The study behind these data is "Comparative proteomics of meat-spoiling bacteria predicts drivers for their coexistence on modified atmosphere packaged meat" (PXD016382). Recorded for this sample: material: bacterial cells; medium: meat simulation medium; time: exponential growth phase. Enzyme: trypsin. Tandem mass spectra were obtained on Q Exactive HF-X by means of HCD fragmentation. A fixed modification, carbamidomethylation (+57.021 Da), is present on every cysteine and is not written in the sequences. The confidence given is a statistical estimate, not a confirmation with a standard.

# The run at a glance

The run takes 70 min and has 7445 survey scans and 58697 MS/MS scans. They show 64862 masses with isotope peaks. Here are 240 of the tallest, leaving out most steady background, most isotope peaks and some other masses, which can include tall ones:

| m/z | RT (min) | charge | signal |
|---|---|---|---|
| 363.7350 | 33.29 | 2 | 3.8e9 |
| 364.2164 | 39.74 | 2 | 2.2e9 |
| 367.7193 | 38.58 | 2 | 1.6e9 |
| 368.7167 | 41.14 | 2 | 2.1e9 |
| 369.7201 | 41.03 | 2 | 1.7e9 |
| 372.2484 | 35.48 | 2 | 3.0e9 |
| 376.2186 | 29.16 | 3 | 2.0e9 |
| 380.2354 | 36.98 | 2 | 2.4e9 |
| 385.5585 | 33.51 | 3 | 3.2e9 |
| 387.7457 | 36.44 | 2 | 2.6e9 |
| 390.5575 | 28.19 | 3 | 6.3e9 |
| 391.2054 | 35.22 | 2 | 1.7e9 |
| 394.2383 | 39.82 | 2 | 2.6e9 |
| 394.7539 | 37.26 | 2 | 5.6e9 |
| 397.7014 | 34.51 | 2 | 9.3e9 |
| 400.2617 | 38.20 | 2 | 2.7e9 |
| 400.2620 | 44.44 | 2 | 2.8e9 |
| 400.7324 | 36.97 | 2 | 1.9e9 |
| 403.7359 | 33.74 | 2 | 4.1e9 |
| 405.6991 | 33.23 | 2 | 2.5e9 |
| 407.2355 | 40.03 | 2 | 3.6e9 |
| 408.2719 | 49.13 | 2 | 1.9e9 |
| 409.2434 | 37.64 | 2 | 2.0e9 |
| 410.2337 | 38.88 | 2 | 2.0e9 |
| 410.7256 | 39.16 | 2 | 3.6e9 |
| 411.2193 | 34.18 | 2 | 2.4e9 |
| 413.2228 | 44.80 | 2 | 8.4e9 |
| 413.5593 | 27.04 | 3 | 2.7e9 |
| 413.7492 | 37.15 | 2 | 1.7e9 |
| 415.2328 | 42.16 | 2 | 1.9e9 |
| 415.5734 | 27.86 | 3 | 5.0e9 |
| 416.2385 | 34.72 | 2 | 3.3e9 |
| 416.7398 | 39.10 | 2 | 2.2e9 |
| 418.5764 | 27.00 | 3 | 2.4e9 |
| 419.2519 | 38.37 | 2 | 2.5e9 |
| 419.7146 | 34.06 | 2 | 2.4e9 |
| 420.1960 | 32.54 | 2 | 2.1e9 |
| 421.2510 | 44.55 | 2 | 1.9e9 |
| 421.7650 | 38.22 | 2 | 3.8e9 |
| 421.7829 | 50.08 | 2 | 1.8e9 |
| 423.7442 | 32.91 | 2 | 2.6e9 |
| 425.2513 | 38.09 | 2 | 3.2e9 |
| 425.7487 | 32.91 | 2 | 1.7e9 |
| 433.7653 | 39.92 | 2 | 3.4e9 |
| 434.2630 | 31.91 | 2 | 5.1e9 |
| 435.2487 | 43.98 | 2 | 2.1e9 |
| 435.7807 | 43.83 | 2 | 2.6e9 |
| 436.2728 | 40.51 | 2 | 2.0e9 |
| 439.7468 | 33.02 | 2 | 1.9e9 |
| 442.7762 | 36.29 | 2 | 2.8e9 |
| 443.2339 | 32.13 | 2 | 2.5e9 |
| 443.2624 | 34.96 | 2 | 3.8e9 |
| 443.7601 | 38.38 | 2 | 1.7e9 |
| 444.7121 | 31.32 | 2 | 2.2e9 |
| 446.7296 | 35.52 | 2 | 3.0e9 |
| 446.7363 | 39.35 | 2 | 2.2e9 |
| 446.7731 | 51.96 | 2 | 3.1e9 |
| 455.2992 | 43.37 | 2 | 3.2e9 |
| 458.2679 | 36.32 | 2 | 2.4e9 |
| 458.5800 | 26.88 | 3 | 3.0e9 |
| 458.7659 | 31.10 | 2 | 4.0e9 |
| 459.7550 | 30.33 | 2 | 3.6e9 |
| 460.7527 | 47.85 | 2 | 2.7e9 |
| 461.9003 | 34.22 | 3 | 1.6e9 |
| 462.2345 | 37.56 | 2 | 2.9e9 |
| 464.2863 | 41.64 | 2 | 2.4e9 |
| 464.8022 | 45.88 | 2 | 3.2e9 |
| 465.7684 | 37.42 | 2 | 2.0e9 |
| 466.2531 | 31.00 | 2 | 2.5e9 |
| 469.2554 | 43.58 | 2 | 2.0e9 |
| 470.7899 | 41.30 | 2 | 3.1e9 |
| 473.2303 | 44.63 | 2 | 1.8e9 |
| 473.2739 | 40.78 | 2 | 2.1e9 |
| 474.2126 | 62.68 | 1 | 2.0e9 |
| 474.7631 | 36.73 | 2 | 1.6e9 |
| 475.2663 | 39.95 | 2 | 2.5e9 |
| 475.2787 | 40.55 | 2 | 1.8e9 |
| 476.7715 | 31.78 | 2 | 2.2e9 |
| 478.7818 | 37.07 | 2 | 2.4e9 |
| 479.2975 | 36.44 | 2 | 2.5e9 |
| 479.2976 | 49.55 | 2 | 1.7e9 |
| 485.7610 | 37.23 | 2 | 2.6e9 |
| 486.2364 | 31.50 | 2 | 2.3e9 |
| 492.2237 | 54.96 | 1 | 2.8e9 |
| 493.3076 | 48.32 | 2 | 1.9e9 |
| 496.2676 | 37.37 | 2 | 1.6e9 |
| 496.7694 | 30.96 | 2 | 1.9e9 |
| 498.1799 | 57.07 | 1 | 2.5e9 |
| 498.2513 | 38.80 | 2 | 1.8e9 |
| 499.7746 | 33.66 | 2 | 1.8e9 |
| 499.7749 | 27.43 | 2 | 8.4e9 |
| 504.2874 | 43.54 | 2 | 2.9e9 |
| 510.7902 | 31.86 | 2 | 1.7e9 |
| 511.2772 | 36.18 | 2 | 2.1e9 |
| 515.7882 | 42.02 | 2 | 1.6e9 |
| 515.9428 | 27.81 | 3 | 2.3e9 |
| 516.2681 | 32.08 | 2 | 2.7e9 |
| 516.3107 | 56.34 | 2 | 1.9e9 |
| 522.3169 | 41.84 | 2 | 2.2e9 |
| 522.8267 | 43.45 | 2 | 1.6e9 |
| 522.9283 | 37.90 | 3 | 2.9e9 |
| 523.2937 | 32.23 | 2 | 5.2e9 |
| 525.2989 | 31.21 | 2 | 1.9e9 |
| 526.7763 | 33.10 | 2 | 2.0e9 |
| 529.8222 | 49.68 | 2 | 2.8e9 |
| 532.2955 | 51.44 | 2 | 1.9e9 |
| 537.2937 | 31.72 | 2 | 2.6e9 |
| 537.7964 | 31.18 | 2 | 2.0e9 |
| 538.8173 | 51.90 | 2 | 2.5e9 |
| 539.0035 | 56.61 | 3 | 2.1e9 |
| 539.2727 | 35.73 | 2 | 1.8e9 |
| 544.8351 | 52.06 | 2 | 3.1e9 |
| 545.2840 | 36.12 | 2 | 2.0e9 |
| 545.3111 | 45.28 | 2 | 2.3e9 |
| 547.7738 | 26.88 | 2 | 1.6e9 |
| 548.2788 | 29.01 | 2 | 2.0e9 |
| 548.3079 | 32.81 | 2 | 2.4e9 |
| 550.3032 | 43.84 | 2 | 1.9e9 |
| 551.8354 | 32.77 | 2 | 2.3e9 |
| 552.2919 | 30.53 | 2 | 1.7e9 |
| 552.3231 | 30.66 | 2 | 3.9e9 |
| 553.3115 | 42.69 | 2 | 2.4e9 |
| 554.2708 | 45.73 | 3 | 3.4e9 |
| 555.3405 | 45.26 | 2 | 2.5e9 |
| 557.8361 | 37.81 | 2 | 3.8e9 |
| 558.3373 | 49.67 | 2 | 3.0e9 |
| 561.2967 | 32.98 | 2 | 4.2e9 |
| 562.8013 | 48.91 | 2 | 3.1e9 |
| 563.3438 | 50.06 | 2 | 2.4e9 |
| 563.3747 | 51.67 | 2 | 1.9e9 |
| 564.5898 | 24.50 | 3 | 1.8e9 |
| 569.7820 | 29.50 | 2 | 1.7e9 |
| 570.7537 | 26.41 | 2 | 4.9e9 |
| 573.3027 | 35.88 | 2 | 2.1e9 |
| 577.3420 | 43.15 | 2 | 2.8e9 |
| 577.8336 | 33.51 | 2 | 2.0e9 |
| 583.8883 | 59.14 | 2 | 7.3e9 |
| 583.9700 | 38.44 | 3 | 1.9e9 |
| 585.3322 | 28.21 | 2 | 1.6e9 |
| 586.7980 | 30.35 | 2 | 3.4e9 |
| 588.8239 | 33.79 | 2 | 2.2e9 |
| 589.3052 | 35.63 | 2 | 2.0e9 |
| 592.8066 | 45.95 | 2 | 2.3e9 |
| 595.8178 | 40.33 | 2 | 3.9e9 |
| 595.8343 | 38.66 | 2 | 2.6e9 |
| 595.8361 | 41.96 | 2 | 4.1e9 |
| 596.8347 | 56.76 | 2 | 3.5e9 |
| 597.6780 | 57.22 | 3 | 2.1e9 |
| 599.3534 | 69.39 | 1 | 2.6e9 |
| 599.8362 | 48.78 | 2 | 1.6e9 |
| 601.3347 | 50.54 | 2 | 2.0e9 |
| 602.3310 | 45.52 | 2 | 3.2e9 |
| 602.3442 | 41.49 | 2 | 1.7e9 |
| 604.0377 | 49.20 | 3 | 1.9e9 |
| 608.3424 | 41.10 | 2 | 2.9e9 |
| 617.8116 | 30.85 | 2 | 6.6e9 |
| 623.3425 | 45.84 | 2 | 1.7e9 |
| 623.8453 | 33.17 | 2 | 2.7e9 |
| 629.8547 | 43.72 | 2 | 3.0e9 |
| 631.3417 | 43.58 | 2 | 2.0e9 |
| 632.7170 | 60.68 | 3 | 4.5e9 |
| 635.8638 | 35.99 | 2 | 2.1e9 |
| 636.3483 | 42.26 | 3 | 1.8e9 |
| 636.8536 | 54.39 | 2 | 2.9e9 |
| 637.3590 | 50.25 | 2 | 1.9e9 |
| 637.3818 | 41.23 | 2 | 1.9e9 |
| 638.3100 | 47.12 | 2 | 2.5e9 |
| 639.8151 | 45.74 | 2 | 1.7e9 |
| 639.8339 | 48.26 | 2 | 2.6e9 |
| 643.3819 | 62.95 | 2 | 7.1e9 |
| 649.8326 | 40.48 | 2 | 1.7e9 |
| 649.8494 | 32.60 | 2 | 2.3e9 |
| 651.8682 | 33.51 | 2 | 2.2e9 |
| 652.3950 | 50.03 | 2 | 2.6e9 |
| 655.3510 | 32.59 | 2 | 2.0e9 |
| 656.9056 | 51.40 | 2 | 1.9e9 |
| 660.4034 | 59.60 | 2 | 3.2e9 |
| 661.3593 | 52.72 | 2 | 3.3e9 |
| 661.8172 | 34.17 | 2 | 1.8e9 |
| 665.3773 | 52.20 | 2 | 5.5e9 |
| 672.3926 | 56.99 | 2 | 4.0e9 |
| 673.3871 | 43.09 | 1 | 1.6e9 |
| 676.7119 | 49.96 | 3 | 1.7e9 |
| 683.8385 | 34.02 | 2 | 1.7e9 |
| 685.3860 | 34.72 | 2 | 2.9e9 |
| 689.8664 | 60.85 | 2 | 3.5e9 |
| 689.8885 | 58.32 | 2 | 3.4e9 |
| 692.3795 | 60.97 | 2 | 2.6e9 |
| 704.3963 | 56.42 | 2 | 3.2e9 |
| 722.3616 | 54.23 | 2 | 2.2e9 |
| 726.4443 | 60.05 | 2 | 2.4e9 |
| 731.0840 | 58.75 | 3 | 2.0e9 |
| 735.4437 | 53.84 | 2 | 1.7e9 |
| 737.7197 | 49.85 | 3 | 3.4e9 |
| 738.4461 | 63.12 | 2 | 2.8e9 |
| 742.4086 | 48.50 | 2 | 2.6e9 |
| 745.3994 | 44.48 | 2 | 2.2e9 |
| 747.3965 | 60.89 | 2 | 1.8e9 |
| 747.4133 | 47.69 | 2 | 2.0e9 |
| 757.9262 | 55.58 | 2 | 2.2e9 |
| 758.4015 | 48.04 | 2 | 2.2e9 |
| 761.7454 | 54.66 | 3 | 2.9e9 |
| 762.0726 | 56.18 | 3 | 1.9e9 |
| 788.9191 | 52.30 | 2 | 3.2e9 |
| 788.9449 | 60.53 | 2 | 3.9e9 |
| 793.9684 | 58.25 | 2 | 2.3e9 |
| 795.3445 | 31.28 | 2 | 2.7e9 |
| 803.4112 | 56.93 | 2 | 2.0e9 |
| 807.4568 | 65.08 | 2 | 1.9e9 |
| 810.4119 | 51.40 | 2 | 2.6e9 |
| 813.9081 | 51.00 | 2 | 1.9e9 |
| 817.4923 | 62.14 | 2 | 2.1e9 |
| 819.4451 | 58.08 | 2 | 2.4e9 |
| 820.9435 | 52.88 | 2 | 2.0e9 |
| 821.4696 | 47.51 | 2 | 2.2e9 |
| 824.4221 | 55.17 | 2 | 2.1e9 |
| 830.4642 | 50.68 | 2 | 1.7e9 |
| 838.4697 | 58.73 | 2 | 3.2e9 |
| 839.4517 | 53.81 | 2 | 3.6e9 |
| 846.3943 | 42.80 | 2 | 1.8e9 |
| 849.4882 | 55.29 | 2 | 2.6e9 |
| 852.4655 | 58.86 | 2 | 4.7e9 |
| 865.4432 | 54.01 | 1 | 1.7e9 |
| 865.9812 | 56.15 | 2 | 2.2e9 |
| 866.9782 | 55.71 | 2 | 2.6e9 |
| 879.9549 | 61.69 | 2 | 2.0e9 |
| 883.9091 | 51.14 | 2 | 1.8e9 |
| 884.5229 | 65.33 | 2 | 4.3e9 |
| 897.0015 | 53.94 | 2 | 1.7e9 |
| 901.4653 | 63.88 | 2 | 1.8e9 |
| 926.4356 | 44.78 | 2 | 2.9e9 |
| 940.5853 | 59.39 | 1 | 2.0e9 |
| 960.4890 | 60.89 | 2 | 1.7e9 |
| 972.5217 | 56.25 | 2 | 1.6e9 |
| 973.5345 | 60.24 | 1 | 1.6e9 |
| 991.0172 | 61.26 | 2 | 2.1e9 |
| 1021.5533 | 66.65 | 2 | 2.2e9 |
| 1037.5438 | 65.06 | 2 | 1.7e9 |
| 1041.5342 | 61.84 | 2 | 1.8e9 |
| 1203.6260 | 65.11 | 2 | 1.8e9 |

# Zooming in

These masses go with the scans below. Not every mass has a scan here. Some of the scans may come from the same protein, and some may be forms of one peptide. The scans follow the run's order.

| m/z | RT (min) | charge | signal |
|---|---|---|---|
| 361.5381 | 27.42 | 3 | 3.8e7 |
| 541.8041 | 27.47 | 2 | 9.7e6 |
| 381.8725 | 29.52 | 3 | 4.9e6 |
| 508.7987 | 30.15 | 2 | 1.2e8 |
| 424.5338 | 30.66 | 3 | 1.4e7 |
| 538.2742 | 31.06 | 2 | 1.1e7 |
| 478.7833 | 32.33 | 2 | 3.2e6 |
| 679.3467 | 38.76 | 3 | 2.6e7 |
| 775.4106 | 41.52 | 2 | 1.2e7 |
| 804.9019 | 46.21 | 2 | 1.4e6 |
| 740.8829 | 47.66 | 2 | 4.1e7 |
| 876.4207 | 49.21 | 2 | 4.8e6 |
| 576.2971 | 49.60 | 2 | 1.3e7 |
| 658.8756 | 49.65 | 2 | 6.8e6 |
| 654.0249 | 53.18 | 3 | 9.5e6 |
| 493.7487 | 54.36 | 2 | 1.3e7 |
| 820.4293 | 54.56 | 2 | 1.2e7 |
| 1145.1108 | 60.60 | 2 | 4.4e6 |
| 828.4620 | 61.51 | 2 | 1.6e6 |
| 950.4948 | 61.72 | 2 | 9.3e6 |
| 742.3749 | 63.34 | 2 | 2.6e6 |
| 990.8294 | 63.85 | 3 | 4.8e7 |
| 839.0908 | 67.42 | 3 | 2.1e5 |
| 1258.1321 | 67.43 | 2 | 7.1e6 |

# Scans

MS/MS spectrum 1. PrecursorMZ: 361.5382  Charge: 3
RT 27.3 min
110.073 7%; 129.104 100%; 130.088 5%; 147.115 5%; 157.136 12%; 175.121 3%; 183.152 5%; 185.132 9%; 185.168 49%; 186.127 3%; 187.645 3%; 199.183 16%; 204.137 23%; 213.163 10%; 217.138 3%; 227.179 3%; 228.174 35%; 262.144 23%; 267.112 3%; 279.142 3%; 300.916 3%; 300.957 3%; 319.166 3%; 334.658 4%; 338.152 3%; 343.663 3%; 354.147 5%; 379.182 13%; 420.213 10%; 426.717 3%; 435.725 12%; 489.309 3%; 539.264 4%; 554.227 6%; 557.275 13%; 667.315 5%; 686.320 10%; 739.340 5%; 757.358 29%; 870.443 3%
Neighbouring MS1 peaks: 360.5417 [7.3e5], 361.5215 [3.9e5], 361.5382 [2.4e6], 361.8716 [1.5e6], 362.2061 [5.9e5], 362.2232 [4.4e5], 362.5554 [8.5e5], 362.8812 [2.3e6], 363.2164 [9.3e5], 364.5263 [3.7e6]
Interpretation: VIIAEHTDGK (confidence 99%)
Protein: Cell division protein FtsA (ftsA, A0A1D2LTL3)
Identified fragments: 110.073: Imm-H, 129.104: y1-H2O, 130.088: y1-NH3, 147.115: y1, 157.136: int IA-CO, 185.132: int IA, 185.168: a2, 186.127: y2-H2O, 199.183: int II-CO, 204.137: y2, 213.163: b2, 227.179: int II, 267.112: int EH, 279.142: y5 2+, 319.166: y3, 334.658: y6-H2O 2+, 338.152: int AEH, 343.663: y6 2+, 354.147: int HTD, 379.182: y7 2+, 420.213: y4, 426.717: y8-H2O 2+, 435.725: y8 2+, 539.264: y5-H2O, 557.275: y5, 686.320: y6, 739.340: y7-H2O, 757.358: y7, 870.443: y8

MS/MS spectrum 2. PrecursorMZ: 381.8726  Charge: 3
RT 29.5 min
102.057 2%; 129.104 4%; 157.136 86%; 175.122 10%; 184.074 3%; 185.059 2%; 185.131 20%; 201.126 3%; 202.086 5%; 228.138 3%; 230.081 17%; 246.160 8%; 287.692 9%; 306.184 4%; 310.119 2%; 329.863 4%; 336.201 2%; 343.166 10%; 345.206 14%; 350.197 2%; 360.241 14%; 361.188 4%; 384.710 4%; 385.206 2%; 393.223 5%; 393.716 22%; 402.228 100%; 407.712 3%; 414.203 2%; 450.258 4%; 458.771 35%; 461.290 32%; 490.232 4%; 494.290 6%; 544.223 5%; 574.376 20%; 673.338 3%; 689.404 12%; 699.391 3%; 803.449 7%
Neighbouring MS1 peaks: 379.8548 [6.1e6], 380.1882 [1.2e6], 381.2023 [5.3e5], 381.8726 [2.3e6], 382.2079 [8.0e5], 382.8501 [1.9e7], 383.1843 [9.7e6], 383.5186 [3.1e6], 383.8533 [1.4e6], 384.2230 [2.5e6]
Interpretation: no peptide assigned

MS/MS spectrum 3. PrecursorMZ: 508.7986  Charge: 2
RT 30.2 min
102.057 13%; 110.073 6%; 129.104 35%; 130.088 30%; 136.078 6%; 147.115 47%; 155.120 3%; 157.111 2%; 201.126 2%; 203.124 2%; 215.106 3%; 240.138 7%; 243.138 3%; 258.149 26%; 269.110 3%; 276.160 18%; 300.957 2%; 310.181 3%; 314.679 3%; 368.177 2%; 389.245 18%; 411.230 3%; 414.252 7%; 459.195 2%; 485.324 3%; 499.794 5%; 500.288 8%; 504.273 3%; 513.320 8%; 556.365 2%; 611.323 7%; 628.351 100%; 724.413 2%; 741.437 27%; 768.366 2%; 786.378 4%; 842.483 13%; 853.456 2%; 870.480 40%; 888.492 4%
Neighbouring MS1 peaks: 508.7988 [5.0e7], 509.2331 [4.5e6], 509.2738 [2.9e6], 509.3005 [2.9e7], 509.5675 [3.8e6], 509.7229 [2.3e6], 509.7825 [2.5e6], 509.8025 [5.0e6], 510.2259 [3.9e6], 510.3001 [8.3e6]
Interpretation: RGTVVDIEK (confidence 99%)
Protein: Cell division protein FtsA (ftsA, A0A1D2LTL3)
Identified fragments: 102.057: Imm-E, 129.104: y1-H2O, 130.088: y1-NH3, 147.115: y1, 201.126: int TV, 215.106: int VD, 243.138: int IE, 258.149: y2-H2O, 276.160: y2, 314.679: b6 2+, 389.245: y3, 414.252: b4, 485.324: a5, 499.794: parent-H2O 2+, 500.288: parent-NH3 2+, 504.273: y4, 513.320: b5, 611.323: b6-NH3, 628.351: b6, 724.413: b7-NH3, 741.437: b7, 842.483: a8, 853.456: b8-NH3, 870.480: b8

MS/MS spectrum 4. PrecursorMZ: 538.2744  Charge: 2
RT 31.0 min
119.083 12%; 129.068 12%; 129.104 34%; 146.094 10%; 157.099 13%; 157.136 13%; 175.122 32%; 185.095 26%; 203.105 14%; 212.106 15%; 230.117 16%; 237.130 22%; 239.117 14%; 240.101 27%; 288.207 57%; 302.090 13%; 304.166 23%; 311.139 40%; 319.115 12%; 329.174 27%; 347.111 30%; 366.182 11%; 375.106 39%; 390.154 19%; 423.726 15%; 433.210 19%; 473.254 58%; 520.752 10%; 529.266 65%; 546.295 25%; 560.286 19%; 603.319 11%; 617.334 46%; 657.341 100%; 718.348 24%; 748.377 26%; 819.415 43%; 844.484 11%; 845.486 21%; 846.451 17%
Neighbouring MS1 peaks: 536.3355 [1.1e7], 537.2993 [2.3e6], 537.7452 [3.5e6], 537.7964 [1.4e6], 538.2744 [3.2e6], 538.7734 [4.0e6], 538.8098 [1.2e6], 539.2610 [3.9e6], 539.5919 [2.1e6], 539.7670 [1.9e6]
Interpretation: QQAMAIEER (confidence 99%)
Protein: YhaN AAA domain-containing protein (CNY62_03330, A0A1D2LVH4)
Identified fragments: 175.122: y1, 239.117: b2-H2O, 240.101: b2-NH3, 304.166: y2, 311.139: b3-NH3, 366.182: y6-NH3 2+, 433.210: y3, 529.266: parent-H2O 2+, 546.295: y4, 617.334: y5, 748.377: y6, 819.415: y7

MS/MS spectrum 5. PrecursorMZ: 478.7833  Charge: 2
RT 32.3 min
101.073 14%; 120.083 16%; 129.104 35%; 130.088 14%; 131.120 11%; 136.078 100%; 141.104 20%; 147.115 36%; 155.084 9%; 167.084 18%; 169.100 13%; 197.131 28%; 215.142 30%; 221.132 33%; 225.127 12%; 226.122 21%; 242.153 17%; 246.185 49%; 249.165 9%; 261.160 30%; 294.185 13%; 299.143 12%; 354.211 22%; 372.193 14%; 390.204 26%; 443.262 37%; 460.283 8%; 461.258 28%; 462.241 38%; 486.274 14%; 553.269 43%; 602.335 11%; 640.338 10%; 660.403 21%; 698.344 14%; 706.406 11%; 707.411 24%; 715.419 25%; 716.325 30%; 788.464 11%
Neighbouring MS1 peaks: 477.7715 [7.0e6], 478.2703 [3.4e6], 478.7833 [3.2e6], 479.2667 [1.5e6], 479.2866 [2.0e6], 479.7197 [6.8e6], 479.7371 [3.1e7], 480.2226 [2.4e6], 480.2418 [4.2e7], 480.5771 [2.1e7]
Interpretation: APQTVVDVK (confidence 99%)
Protein: Hydrolase (CNY62_09670, A0A291KI02)
Identified fragments: 101.073: Imm-Q, 129.104: y1-H2O, 130.088: y1-NH3, 141.104: a2, 147.115: y1, 169.100: b2, 246.185: y2, 443.262: y8 2+, 460.283: y4, 640.338: int PQTVVD, 660.403: y6, 788.464: y7

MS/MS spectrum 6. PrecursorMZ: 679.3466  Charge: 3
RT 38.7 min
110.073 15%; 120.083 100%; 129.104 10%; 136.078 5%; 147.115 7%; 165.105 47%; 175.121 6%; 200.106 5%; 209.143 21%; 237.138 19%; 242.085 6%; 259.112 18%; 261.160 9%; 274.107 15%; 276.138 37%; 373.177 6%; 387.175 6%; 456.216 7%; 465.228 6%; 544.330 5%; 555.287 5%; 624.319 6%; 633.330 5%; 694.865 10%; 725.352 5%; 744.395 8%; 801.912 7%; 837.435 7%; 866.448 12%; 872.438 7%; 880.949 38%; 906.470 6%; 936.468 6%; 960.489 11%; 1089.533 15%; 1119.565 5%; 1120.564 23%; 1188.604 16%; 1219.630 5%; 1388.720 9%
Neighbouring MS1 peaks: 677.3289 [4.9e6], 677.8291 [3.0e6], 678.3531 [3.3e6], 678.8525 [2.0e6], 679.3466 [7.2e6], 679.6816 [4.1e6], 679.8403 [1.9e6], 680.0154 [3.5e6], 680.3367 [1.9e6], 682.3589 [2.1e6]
Interpretation: FQSADVSIVEAQQKDENK (confidence 99%)
Protein: NlpC/P60 domain-containing protein (CNY62_07085, A0A291BYC1)
Identified fragments: 120.083: Imm-F, 129.104: y1-H2O, 147.115: y1, 200.106: int AQ, 259.112: b2-NH3, 261.160: y2, 274.107: int SAD, 276.138: b2, 373.177: y3-NH3, 633.330: y5, 694.865: y12 2+, 744.395: y13 2+, 801.912: y14 2+, 837.435: y15 2+, 872.438: y16-NH3 2+, 880.949: y16 2+, 936.468: y17-NH3 2+, 960.489: y8, 1089.533: y9, 1188.604: y10, 1388.720: y12

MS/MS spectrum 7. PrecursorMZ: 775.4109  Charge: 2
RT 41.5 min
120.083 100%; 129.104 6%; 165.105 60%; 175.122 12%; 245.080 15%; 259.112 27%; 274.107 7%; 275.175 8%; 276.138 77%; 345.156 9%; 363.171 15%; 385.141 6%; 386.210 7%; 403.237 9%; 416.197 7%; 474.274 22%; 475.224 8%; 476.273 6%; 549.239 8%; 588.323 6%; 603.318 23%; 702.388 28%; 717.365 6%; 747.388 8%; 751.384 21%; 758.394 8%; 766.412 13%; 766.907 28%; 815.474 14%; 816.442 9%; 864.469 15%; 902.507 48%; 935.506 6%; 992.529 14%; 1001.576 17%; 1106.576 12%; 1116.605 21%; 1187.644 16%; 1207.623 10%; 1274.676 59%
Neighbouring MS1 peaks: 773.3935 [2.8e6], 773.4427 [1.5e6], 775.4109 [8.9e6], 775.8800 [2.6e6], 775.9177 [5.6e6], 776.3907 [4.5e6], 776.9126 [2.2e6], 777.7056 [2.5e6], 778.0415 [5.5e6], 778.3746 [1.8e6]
Compared with scan 6, this peptide measures about 486.21 Da lighter. Shared peaks include scan 6's b2. Moved by the same mass: scan 6's y8 to 474.274 (y4 here), y9 to 603.318 (y5 here), y10 to 702.388 (y6 here), y12 to 902.507 (y8 here).
Interpretation: FQSADVSIVEAQQK (confidence 99%)
Protein: NlpC/P60 domain-containing protein (CNY62_07085, A0A291BYC1)
Identified fragments: 120.083: Imm-F, 129.104: y1-H2O, 259.112: b2-NH3, 274.107: int SAD, 275.175: y2, 276.138: b2, 363.171: b3, 386.210: y3-NH3, 403.237: y3, 416.197: b4-H2O, 474.274: y4, 549.239: b5, 603.318: y5, 702.388: y6, 815.474: y7, 902.507: y8, 1001.576: y9, 1116.605: y10, 1187.644: y11, 1274.676: y12
Probable co-eluting peptide: EDVTNGAIYINGER/2 at m/z 775.89, with 175.122: y1, 245.080: b2, 751.384: y6, 864.469: y7, 935.506: y8, 992.529: y9, 1106.576: y10, 1207.623: y11

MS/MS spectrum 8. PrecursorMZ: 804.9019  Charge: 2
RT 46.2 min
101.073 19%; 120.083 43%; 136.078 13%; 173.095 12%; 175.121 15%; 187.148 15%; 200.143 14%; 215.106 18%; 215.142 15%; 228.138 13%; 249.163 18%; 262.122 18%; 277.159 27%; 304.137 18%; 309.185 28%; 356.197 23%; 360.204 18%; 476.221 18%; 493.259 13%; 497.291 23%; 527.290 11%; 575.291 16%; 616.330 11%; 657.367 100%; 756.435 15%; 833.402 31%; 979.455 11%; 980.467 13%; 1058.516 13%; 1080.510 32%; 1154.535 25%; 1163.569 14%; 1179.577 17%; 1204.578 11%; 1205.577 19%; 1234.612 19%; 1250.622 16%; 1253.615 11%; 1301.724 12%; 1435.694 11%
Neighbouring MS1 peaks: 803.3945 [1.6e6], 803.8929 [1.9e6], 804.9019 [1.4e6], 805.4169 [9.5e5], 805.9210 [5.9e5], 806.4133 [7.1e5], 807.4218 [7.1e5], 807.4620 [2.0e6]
Interpretation: NLQVSSFPQN(+0.98)GFNR (confidence 95%)
Protein: YhaN AAA domain-containing protein (CNY62_03330, A0A1D2LVH4)
Identified fragments: 101.073: Imm-Q, 120.083: Imm-F, 175.121: y1, 200.143: a2, 228.138: b2, 356.197: b3, 493.259: y4, 833.402: y7, 980.467: y8, 1154.535: y10, 1253.615: y11

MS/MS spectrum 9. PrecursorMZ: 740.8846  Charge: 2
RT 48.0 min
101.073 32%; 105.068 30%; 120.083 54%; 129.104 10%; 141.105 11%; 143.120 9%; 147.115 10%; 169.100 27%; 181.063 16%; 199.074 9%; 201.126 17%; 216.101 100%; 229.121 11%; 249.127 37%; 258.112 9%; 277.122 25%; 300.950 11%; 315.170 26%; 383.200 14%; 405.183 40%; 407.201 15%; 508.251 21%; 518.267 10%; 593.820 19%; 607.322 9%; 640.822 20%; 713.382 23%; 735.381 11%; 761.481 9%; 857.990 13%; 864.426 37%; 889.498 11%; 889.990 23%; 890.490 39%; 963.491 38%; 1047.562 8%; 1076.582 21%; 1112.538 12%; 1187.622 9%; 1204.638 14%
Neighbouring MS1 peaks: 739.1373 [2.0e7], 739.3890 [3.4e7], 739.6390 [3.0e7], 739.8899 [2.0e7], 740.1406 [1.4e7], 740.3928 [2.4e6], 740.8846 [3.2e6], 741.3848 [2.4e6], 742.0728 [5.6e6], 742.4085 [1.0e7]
Interpretation: FEQLVEQVTMEK (confidence 99%)
Protein: YhaN AAA domain-containing protein (CNY62_03330, A0A1D2LVH4)
Identified fragments: 101.073: Imm-Q, 120.083: Imm-F, 129.104: y1-H2O, 147.115: y1, 201.126: int VT, 229.121: int VE, 249.127: a2, 258.112: int EQ, 277.122: b2, 405.183: b3, 407.201: y3, 508.251: y4, 518.267: b4, 593.820: y10-H2O 2+, 607.322: y5, 735.381: y6, 864.426: y7, 963.491: y8, 1076.582: y9, 1187.622: y10-NH3, 1204.638: y10

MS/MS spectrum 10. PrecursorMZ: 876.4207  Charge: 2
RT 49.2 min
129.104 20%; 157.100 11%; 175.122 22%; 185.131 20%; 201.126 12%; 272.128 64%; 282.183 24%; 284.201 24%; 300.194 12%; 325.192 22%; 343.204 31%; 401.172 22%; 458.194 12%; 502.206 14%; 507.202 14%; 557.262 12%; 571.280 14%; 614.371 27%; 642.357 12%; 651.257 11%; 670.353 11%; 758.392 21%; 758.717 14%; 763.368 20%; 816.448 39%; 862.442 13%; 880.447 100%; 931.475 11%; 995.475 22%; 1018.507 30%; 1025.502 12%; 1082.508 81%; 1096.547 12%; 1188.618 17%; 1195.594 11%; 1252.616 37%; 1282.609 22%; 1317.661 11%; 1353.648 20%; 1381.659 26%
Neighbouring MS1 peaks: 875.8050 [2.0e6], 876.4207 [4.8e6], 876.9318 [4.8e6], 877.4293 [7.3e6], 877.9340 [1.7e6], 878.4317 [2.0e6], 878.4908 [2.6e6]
Interpretation: VDGVEGISDPTGM(+15.99)FGVR (confidence 90%)
Protein: Cell division protein FtsA (ftsA, A0A1D2LTL3)
Identified fragments: 129.104: int GV-CO, 157.100: int GV, 175.122: y1, 201.126: int IS, 272.128: b3, 401.172: int DGVE, 557.262: b6, 642.357: a7, 670.353: b7, 816.448: y8-CH4SO, 862.442: y8-H2O, 880.447: y8, 931.475: y9-CH4SO, 995.475: y9, 1018.507: y10-CH4SO, 1082.508: y10, 1188.618: y12-CH4SO, 1195.594: y11, 1252.616: y12, 1317.661: y13-CH4SO, 1381.659: y13

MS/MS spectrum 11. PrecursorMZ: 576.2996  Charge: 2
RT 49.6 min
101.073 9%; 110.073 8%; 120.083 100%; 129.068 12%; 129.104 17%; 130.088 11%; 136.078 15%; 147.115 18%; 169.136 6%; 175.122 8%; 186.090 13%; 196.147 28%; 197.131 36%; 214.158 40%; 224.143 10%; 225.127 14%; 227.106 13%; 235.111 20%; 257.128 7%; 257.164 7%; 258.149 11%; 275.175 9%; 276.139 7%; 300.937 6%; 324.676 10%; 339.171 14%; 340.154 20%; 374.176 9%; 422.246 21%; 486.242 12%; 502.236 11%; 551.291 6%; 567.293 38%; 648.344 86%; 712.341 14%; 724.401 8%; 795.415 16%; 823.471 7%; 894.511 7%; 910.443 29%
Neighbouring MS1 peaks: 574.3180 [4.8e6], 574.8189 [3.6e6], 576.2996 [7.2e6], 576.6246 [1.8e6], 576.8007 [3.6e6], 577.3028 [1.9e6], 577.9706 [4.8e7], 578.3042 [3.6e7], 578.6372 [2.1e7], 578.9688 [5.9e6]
Interpretation: QIDFPEFQK (confidence 99%)
Protein: YhaN AAA domain-containing protein (CNY62_03330, A0A1D2LVH4)
Identified fragments: 101.073: a1, 120.083: Imm-F, 129.104: y1-H2O, 130.088: y1-NH3, 147.115: y1, 214.158: a2, 224.143: b2-H2O, 225.127: b2-NH3, 227.106: int PE, 257.164: y2-H2O, 258.149: y2-NH3, 275.175: y2, 276.139: int FQ, 324.676: y5 2+, 339.171: b3-H2O, 340.154: b3-NH3, 374.176: int FPE, 422.246: y3, 486.242: b4-H2O, 502.236: int PEFQ, 551.291: y4, 567.293: parent-H2O 2+, 648.344: y5, 712.341: b6-H2O, 795.415: y6, 910.443: y7

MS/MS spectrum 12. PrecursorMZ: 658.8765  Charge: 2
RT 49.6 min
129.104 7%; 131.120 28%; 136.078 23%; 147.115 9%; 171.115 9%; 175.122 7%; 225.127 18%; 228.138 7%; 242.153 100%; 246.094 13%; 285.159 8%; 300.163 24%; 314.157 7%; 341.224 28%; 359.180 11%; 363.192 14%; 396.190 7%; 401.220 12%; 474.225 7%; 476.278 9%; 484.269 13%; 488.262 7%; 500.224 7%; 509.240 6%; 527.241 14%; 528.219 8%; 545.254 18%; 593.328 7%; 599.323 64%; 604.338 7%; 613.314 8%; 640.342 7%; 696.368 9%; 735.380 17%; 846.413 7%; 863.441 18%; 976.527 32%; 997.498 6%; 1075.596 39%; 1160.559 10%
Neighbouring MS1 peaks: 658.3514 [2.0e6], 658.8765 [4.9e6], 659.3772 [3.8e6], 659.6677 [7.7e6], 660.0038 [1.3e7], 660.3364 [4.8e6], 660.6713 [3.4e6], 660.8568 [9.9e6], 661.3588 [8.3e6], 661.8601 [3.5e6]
Interpretation: LQVLQMQISEK (confidence 99%)
Protein: YhaN AAA domain-containing protein (CNY62_03330, A0A1D2LVH4)
Identified fragments: 129.104: y1-H2O, 147.115: y1, 225.127: b2-NH3, 228.138: int QV, 242.153: b2, 341.224: b3, 363.192: y3, 476.278: y4, 593.328: y10-H2O 2+, 604.338: y5, 735.380: y6, 846.413: y7-NH3, 863.441: y7, 976.527: y8, 1075.596: y9

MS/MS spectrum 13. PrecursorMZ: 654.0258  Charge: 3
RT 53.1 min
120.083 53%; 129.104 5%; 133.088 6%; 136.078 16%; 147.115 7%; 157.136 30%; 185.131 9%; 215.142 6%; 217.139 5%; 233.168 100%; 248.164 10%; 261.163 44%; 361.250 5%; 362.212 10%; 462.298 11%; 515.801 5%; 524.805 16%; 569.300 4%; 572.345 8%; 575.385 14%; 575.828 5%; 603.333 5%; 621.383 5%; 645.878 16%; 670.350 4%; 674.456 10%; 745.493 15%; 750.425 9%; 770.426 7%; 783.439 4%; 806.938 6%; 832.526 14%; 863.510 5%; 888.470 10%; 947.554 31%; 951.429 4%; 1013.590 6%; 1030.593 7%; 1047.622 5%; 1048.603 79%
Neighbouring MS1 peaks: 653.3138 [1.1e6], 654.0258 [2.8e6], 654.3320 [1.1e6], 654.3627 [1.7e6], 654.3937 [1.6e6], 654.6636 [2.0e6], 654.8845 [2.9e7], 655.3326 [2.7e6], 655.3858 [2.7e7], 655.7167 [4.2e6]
Interpretation: AIYSFDIHGLQNVQNLK (confidence 90%)
Protein: YhaN AAA domain-containing protein (CNY62_03330, A0A1D2LVH4)
Identified fragments: 120.083: Imm-F, 129.104: y1-H2O, 136.078: Imm-Y, 147.115: y1, 157.136: a2, 185.131: b2, 575.828: y10 2+, 806.938: y14 2+, 888.470: y15 2+, 1013.590: y9

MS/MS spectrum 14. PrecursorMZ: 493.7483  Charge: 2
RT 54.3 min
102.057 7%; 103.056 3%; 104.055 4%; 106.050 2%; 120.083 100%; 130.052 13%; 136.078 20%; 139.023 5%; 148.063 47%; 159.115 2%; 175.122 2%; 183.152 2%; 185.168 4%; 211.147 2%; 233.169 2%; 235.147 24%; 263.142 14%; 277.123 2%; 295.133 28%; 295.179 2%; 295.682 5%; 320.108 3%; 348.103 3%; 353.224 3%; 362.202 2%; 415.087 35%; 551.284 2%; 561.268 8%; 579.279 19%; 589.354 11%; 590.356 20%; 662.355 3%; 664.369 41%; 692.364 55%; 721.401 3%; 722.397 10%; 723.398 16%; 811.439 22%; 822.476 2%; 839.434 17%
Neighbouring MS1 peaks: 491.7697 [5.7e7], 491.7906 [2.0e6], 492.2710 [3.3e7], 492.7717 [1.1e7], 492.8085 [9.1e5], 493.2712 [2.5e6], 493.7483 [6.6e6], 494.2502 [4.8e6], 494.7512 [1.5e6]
Interpretation: RMFGSLFE (confidence 90%)
Protein: Cell division protein FtsA (ftsA, A0A1D2LTL3)
Identified fragments: 102.057: Imm-E, 104.055: Imm-M, 120.083: Imm-F, 130.052: y1-H2O, 148.063: y1, 277.123: y2-H2O, 295.133: y2, 551.284: a5, 561.268: b5-H2O, 579.279: b5, 664.369: a6, 692.364: b6, 811.439: a7, 839.434: b7

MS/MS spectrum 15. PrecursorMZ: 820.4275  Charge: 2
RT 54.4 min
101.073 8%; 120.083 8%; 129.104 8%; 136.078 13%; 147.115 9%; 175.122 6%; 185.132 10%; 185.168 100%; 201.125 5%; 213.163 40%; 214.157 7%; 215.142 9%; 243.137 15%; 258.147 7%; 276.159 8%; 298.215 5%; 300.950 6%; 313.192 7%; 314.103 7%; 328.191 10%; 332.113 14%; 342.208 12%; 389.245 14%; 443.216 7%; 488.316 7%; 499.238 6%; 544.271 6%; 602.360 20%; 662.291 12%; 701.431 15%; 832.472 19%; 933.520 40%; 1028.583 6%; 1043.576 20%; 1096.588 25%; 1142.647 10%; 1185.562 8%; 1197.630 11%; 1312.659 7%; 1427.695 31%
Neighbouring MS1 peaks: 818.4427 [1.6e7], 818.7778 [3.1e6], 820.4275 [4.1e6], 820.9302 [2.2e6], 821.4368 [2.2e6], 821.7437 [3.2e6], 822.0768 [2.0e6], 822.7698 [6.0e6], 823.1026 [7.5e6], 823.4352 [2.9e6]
Interpretation: LVDDTYTMVNVLEK (confidence 99%)
Protein: NAD(P)H-dependent oxidoreductase (CNY62_03520, A0A1D2KBC5)
Identified fragments: 129.104: y1-H2O, 136.078: Imm-Y, 147.115: y1, 185.168: a2, 213.163: b2, 215.142: int LE-CO, 243.137: int LE, 258.147: y2-H2O, 276.159: y2, 313.192: int VNV, 314.103: int DDT-H2O, 328.191: b3, 332.113: int DDT, 342.208: int VLE, 389.245: y3, 443.216: b4, 488.316: y4, 544.271: b5, 602.360: y5, 701.431: y6, 832.472: y7, 933.520: y8, 1096.588: y9, 1197.630: y10, 1312.659: y11, 1427.695: y12

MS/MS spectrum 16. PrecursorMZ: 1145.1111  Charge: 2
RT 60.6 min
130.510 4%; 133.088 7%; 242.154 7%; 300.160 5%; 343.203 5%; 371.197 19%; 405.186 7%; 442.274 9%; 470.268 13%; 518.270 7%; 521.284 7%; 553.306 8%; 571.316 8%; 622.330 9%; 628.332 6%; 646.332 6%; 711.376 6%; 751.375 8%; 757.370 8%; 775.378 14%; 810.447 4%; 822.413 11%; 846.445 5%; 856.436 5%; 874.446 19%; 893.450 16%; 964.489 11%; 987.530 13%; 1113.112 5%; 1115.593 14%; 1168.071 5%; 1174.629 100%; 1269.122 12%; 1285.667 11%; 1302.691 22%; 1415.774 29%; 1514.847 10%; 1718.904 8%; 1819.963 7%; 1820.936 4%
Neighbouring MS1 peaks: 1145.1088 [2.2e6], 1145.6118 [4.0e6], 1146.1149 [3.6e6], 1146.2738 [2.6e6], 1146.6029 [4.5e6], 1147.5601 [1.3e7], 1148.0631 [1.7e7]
Interpretation: AGLEVTGM(+15.99)VLQPLAAAETCLTK (confidence 99%)
Protein: Cell division protein FtsA (ftsA, A0A1D2LTL3)
Identified fragments: 242.154: b3, 300.160: int GLE, 343.203: a4, 371.197: b4, 405.186: int VTGM(+15.99), 442.274: a5, 470.268: b5, 521.284: y4, 553.306: b6-H2O, 571.316: b6, 622.330: y5, 711.376: b8-CH4SO, 751.375: y6, 757.370: b8-H2O, 775.378: b8, 810.447: b9-CH4SO, 822.413: y7, 846.445: a9, 856.436: b9-H2O, 874.446: b9, 893.450: y8, 964.489: y9, 987.530: b10, 1113.112: parent-CH4SO 2+, 1115.593: b11, 1174.629: y11, 1285.667: y12-NH3, 1302.691: y12, 1415.774: y13, 1514.847: y14, 1718.904: y16, 1819.963: y17

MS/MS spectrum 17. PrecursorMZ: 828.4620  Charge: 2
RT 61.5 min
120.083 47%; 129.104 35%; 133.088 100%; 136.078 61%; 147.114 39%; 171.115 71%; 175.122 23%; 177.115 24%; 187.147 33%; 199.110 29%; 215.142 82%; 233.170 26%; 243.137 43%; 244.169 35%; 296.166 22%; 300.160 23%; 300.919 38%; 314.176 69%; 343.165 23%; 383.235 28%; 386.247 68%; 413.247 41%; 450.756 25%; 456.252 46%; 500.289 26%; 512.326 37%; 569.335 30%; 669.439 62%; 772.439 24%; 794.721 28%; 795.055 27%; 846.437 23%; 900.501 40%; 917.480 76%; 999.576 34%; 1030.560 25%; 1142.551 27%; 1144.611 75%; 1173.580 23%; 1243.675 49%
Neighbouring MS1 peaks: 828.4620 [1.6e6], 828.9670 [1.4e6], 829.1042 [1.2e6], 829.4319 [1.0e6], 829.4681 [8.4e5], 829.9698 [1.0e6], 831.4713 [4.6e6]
Interpretation: EIAVVNIADSVEAAVR (confidence 99%)
Protein: Hydrolase (CNY62_09670, A0A291KI02)
Identified fragments: 175.122: y1, 215.142: a2, 243.137: b2, 296.166: b3-H2O, 300.160: int IAD, 314.176: b3, 413.247: b4, 846.437: y8, 917.480: y9, 1030.560: y10, 1144.611: y11, 1243.675: y12

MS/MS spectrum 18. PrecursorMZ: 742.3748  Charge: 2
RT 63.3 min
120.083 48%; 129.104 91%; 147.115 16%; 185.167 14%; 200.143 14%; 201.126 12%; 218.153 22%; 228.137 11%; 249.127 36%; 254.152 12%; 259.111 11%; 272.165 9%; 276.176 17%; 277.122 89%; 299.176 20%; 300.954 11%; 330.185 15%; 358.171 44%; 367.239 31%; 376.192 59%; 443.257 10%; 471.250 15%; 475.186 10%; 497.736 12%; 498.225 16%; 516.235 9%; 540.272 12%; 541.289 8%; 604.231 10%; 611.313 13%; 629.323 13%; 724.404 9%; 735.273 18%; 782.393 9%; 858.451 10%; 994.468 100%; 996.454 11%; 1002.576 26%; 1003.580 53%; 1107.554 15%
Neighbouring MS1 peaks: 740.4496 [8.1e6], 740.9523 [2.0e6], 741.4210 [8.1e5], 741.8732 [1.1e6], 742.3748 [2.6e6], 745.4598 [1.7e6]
Interpretation: EFVIPDFDEMIK via the M+1 peak (confidence 80%)
Protein: Lipoprotein (CNY62_07425, A0A1D2L5A6), if the peptide is right
Identified fragments: 120.083: Imm-F, 129.104: y1-H2O, 147.115: y1, 249.127: a2, 259.111: b2-H2O, 277.122: b2, 376.192: b3, 475.186: int PDFD, 497.736: y8 2+, 604.231: int PDFDE, 735.273: int PDFDEM, 782.393: y6, 994.468: y8, 1107.554: y9

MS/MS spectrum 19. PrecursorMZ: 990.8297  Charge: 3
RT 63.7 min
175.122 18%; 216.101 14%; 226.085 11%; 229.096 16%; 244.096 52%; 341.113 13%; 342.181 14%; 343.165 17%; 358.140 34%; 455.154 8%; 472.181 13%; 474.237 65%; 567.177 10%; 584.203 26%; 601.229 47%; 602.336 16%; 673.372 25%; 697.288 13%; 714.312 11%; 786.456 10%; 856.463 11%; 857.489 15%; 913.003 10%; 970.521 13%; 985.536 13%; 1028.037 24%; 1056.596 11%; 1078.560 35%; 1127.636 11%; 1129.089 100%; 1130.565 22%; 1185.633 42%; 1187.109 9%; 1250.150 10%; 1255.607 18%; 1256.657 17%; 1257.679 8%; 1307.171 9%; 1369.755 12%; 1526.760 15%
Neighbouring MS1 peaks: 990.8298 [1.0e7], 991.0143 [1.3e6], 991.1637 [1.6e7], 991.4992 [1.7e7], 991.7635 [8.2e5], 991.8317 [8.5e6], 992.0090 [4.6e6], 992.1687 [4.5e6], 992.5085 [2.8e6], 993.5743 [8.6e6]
Interpretation: NENNEITTDDIQDVIEAAQAIAKPSDR (confidence 99%)
Protein: Cell division protein FtsA (ftsA, A0A1D2LTL3)
Identified fragments: 175.122: y1, 216.101: a2, 226.085: b2-H2O, 229.096: int NN, 244.096: b2, 341.113: b3-NH3, 342.181: int AAQA, 343.165: int QDV, 358.140: b3, 455.154: b4-NH3, 472.181: b4, 474.237: y4, 584.203: b5-NH3, 601.229: b5, 602.336: y5, 673.372: y6, 697.288: b6-NH3, 714.312: b6, 786.456: y7, 856.463: y16 2+, 857.489: y8, 913.003: y17 2+, 970.521: y18 2+, 1028.037: y19 2+, 1056.596: y10, 1078.560: y20 2+, 1127.636: y11, 1129.089: y21 2+, 1185.633: y22 2+, 1250.150: y23 2+, 1307.171: y24 2+, 1369.755: y13

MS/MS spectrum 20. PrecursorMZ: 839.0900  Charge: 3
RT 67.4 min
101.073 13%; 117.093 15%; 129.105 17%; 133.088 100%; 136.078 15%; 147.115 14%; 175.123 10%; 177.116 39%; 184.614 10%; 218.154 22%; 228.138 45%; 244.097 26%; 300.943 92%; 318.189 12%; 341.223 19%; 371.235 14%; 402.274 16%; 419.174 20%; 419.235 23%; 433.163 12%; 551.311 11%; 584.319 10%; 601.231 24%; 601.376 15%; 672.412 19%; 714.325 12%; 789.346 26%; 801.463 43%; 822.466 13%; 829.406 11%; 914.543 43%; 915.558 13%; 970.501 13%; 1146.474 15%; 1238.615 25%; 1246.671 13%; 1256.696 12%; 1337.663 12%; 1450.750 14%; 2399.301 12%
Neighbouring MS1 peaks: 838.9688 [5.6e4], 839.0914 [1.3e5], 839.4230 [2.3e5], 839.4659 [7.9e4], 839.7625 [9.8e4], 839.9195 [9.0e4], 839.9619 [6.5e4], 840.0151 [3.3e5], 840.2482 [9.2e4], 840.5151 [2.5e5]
Against scan 19, the neutral mass is about 455.22 Da lighter. The peaks in common include scan 19's b2, b5 and b6. Shifted by that mass: that scan's y5 to 147.115 (y1 here), y6 to 218.154 (y2 here), y8 to 402.274 (y4 here), y10 to 601.376 (y6 here), y11 to 672.412 (y7 here).
Interpretation: NENNEITTDDIQDVIEAAQAIAK (confidence 90%)
Protein: Cell division protein FtsA (ftsA, A0A1D2LTL3)
Identified fragments: 101.073: Imm-Q, 129.105: y1-H2O, 147.115: y1, 218.154: y2, 244.097: b2, 402.274: y4, 433.163: int TTDD, 601.231: b5, 601.376: y6, 672.412: y7, 714.325: b6, 801.463: y8, 914.543: y9, 1146.474: b10, 1256.696: y12

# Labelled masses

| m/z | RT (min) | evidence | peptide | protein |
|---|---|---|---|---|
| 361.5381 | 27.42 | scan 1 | VIIAEHTDGK | ftsA |
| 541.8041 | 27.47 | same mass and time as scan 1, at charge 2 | VIIAEHTDGK | ftsA |
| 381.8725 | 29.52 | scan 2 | no label | - |
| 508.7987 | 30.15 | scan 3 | RGTVVDIEK | ftsA |
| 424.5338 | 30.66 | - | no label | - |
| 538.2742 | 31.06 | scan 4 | QQAMAIEER | YhaN AAA domain-containing protein (A0A1D2LVH4) |
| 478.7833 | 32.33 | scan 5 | APQTVVDVK | Hydrolase (A0A291KI02) |
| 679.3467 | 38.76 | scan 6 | FQSADVSIVEAQQKDENK | NlpC/P60 domain-containing protein (A0A291BYC1) |
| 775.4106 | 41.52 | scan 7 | FQSADVSIVEAQQK | NlpC/P60 domain-containing protein (A0A291BYC1) |
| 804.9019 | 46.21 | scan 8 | NLQVSSFPQN(+0.98)GFNR | YhaN AAA domain-containing protein (A0A1D2LVH4) |
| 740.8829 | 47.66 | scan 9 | FEQLVEQVTMEK | YhaN AAA domain-containing protein (A0A1D2LVH4) |
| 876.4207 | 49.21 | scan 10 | VDGVEGISDPTGM(+15.99)FGVR | ftsA |
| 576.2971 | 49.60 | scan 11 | QIDFPEFQK | YhaN AAA domain-containing protein (A0A1D2LVH4) |
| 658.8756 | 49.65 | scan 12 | LQVLQMQISEK | YhaN AAA domain-containing protein (A0A1D2LVH4) |
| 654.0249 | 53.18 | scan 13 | AIYSFDIHGLQNVQNLK | YhaN AAA domain-containing protein (A0A1D2LVH4) |
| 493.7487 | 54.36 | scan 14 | RMFGSLFE | ftsA |
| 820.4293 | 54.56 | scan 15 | LVDDTYTMVNVLEK | NAD(P)H-dependent oxidoreductase (A0A1D2KBC5) |
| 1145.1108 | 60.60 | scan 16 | AGLEVTGM(+15.99)VLQPLAAAETCLTK | ftsA |
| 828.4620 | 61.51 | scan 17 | EIAVVNIADSVEAAVR | Hydrolase (A0A291KI02) |
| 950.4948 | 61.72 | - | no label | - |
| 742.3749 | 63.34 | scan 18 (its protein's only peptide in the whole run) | EFVIPDFDEMIK via the M+1 peak (uncertain) | Lipoprotein (A0A1D2L5A6), if the peptide is right (rests on one peptide) |
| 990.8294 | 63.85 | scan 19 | NENNEITTDDIQDVIEAAQAIAKPSDR | ftsA |
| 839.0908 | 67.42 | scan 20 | NENNEITTDDIQDVIEAAQAIAK | ftsA |
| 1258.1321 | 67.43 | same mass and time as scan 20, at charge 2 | NENNEITTDDIQDVIEAAQAIAK | ftsA |

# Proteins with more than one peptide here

- Scans 1, 3, 10, 14, 16, 19 and 20: 7 peptides of Cell division protein FtsA (ftsA, A0A1D2LTL3). These scans cover residues 19-28, 44-52, 97-123, 135-151, 176-197 and 412-419 of its 419 residues.
- Scans 4, 8, 9, 11, 12 and 13: 6 peptides of YhaN AAA domain-containing protein (CNY62_03330, A0A1D2LVH4). These scans cover residues 16-24, 124-140, 260-273, 541-552 and 664-683 of its 909 residues.
- Scans 5 and 17: 2 peptides of Hydrolase (CNY62_09670, A0A291KI02). These scans cover residues 56-64 and 637-652 of its 712 residues.
- Scans 6 and 7: 2 peptides of NlpC/P60 domain-containing protein (CNY62_07085, A0A291BYC1). These scans cover residues 145-162 of its 409 residues.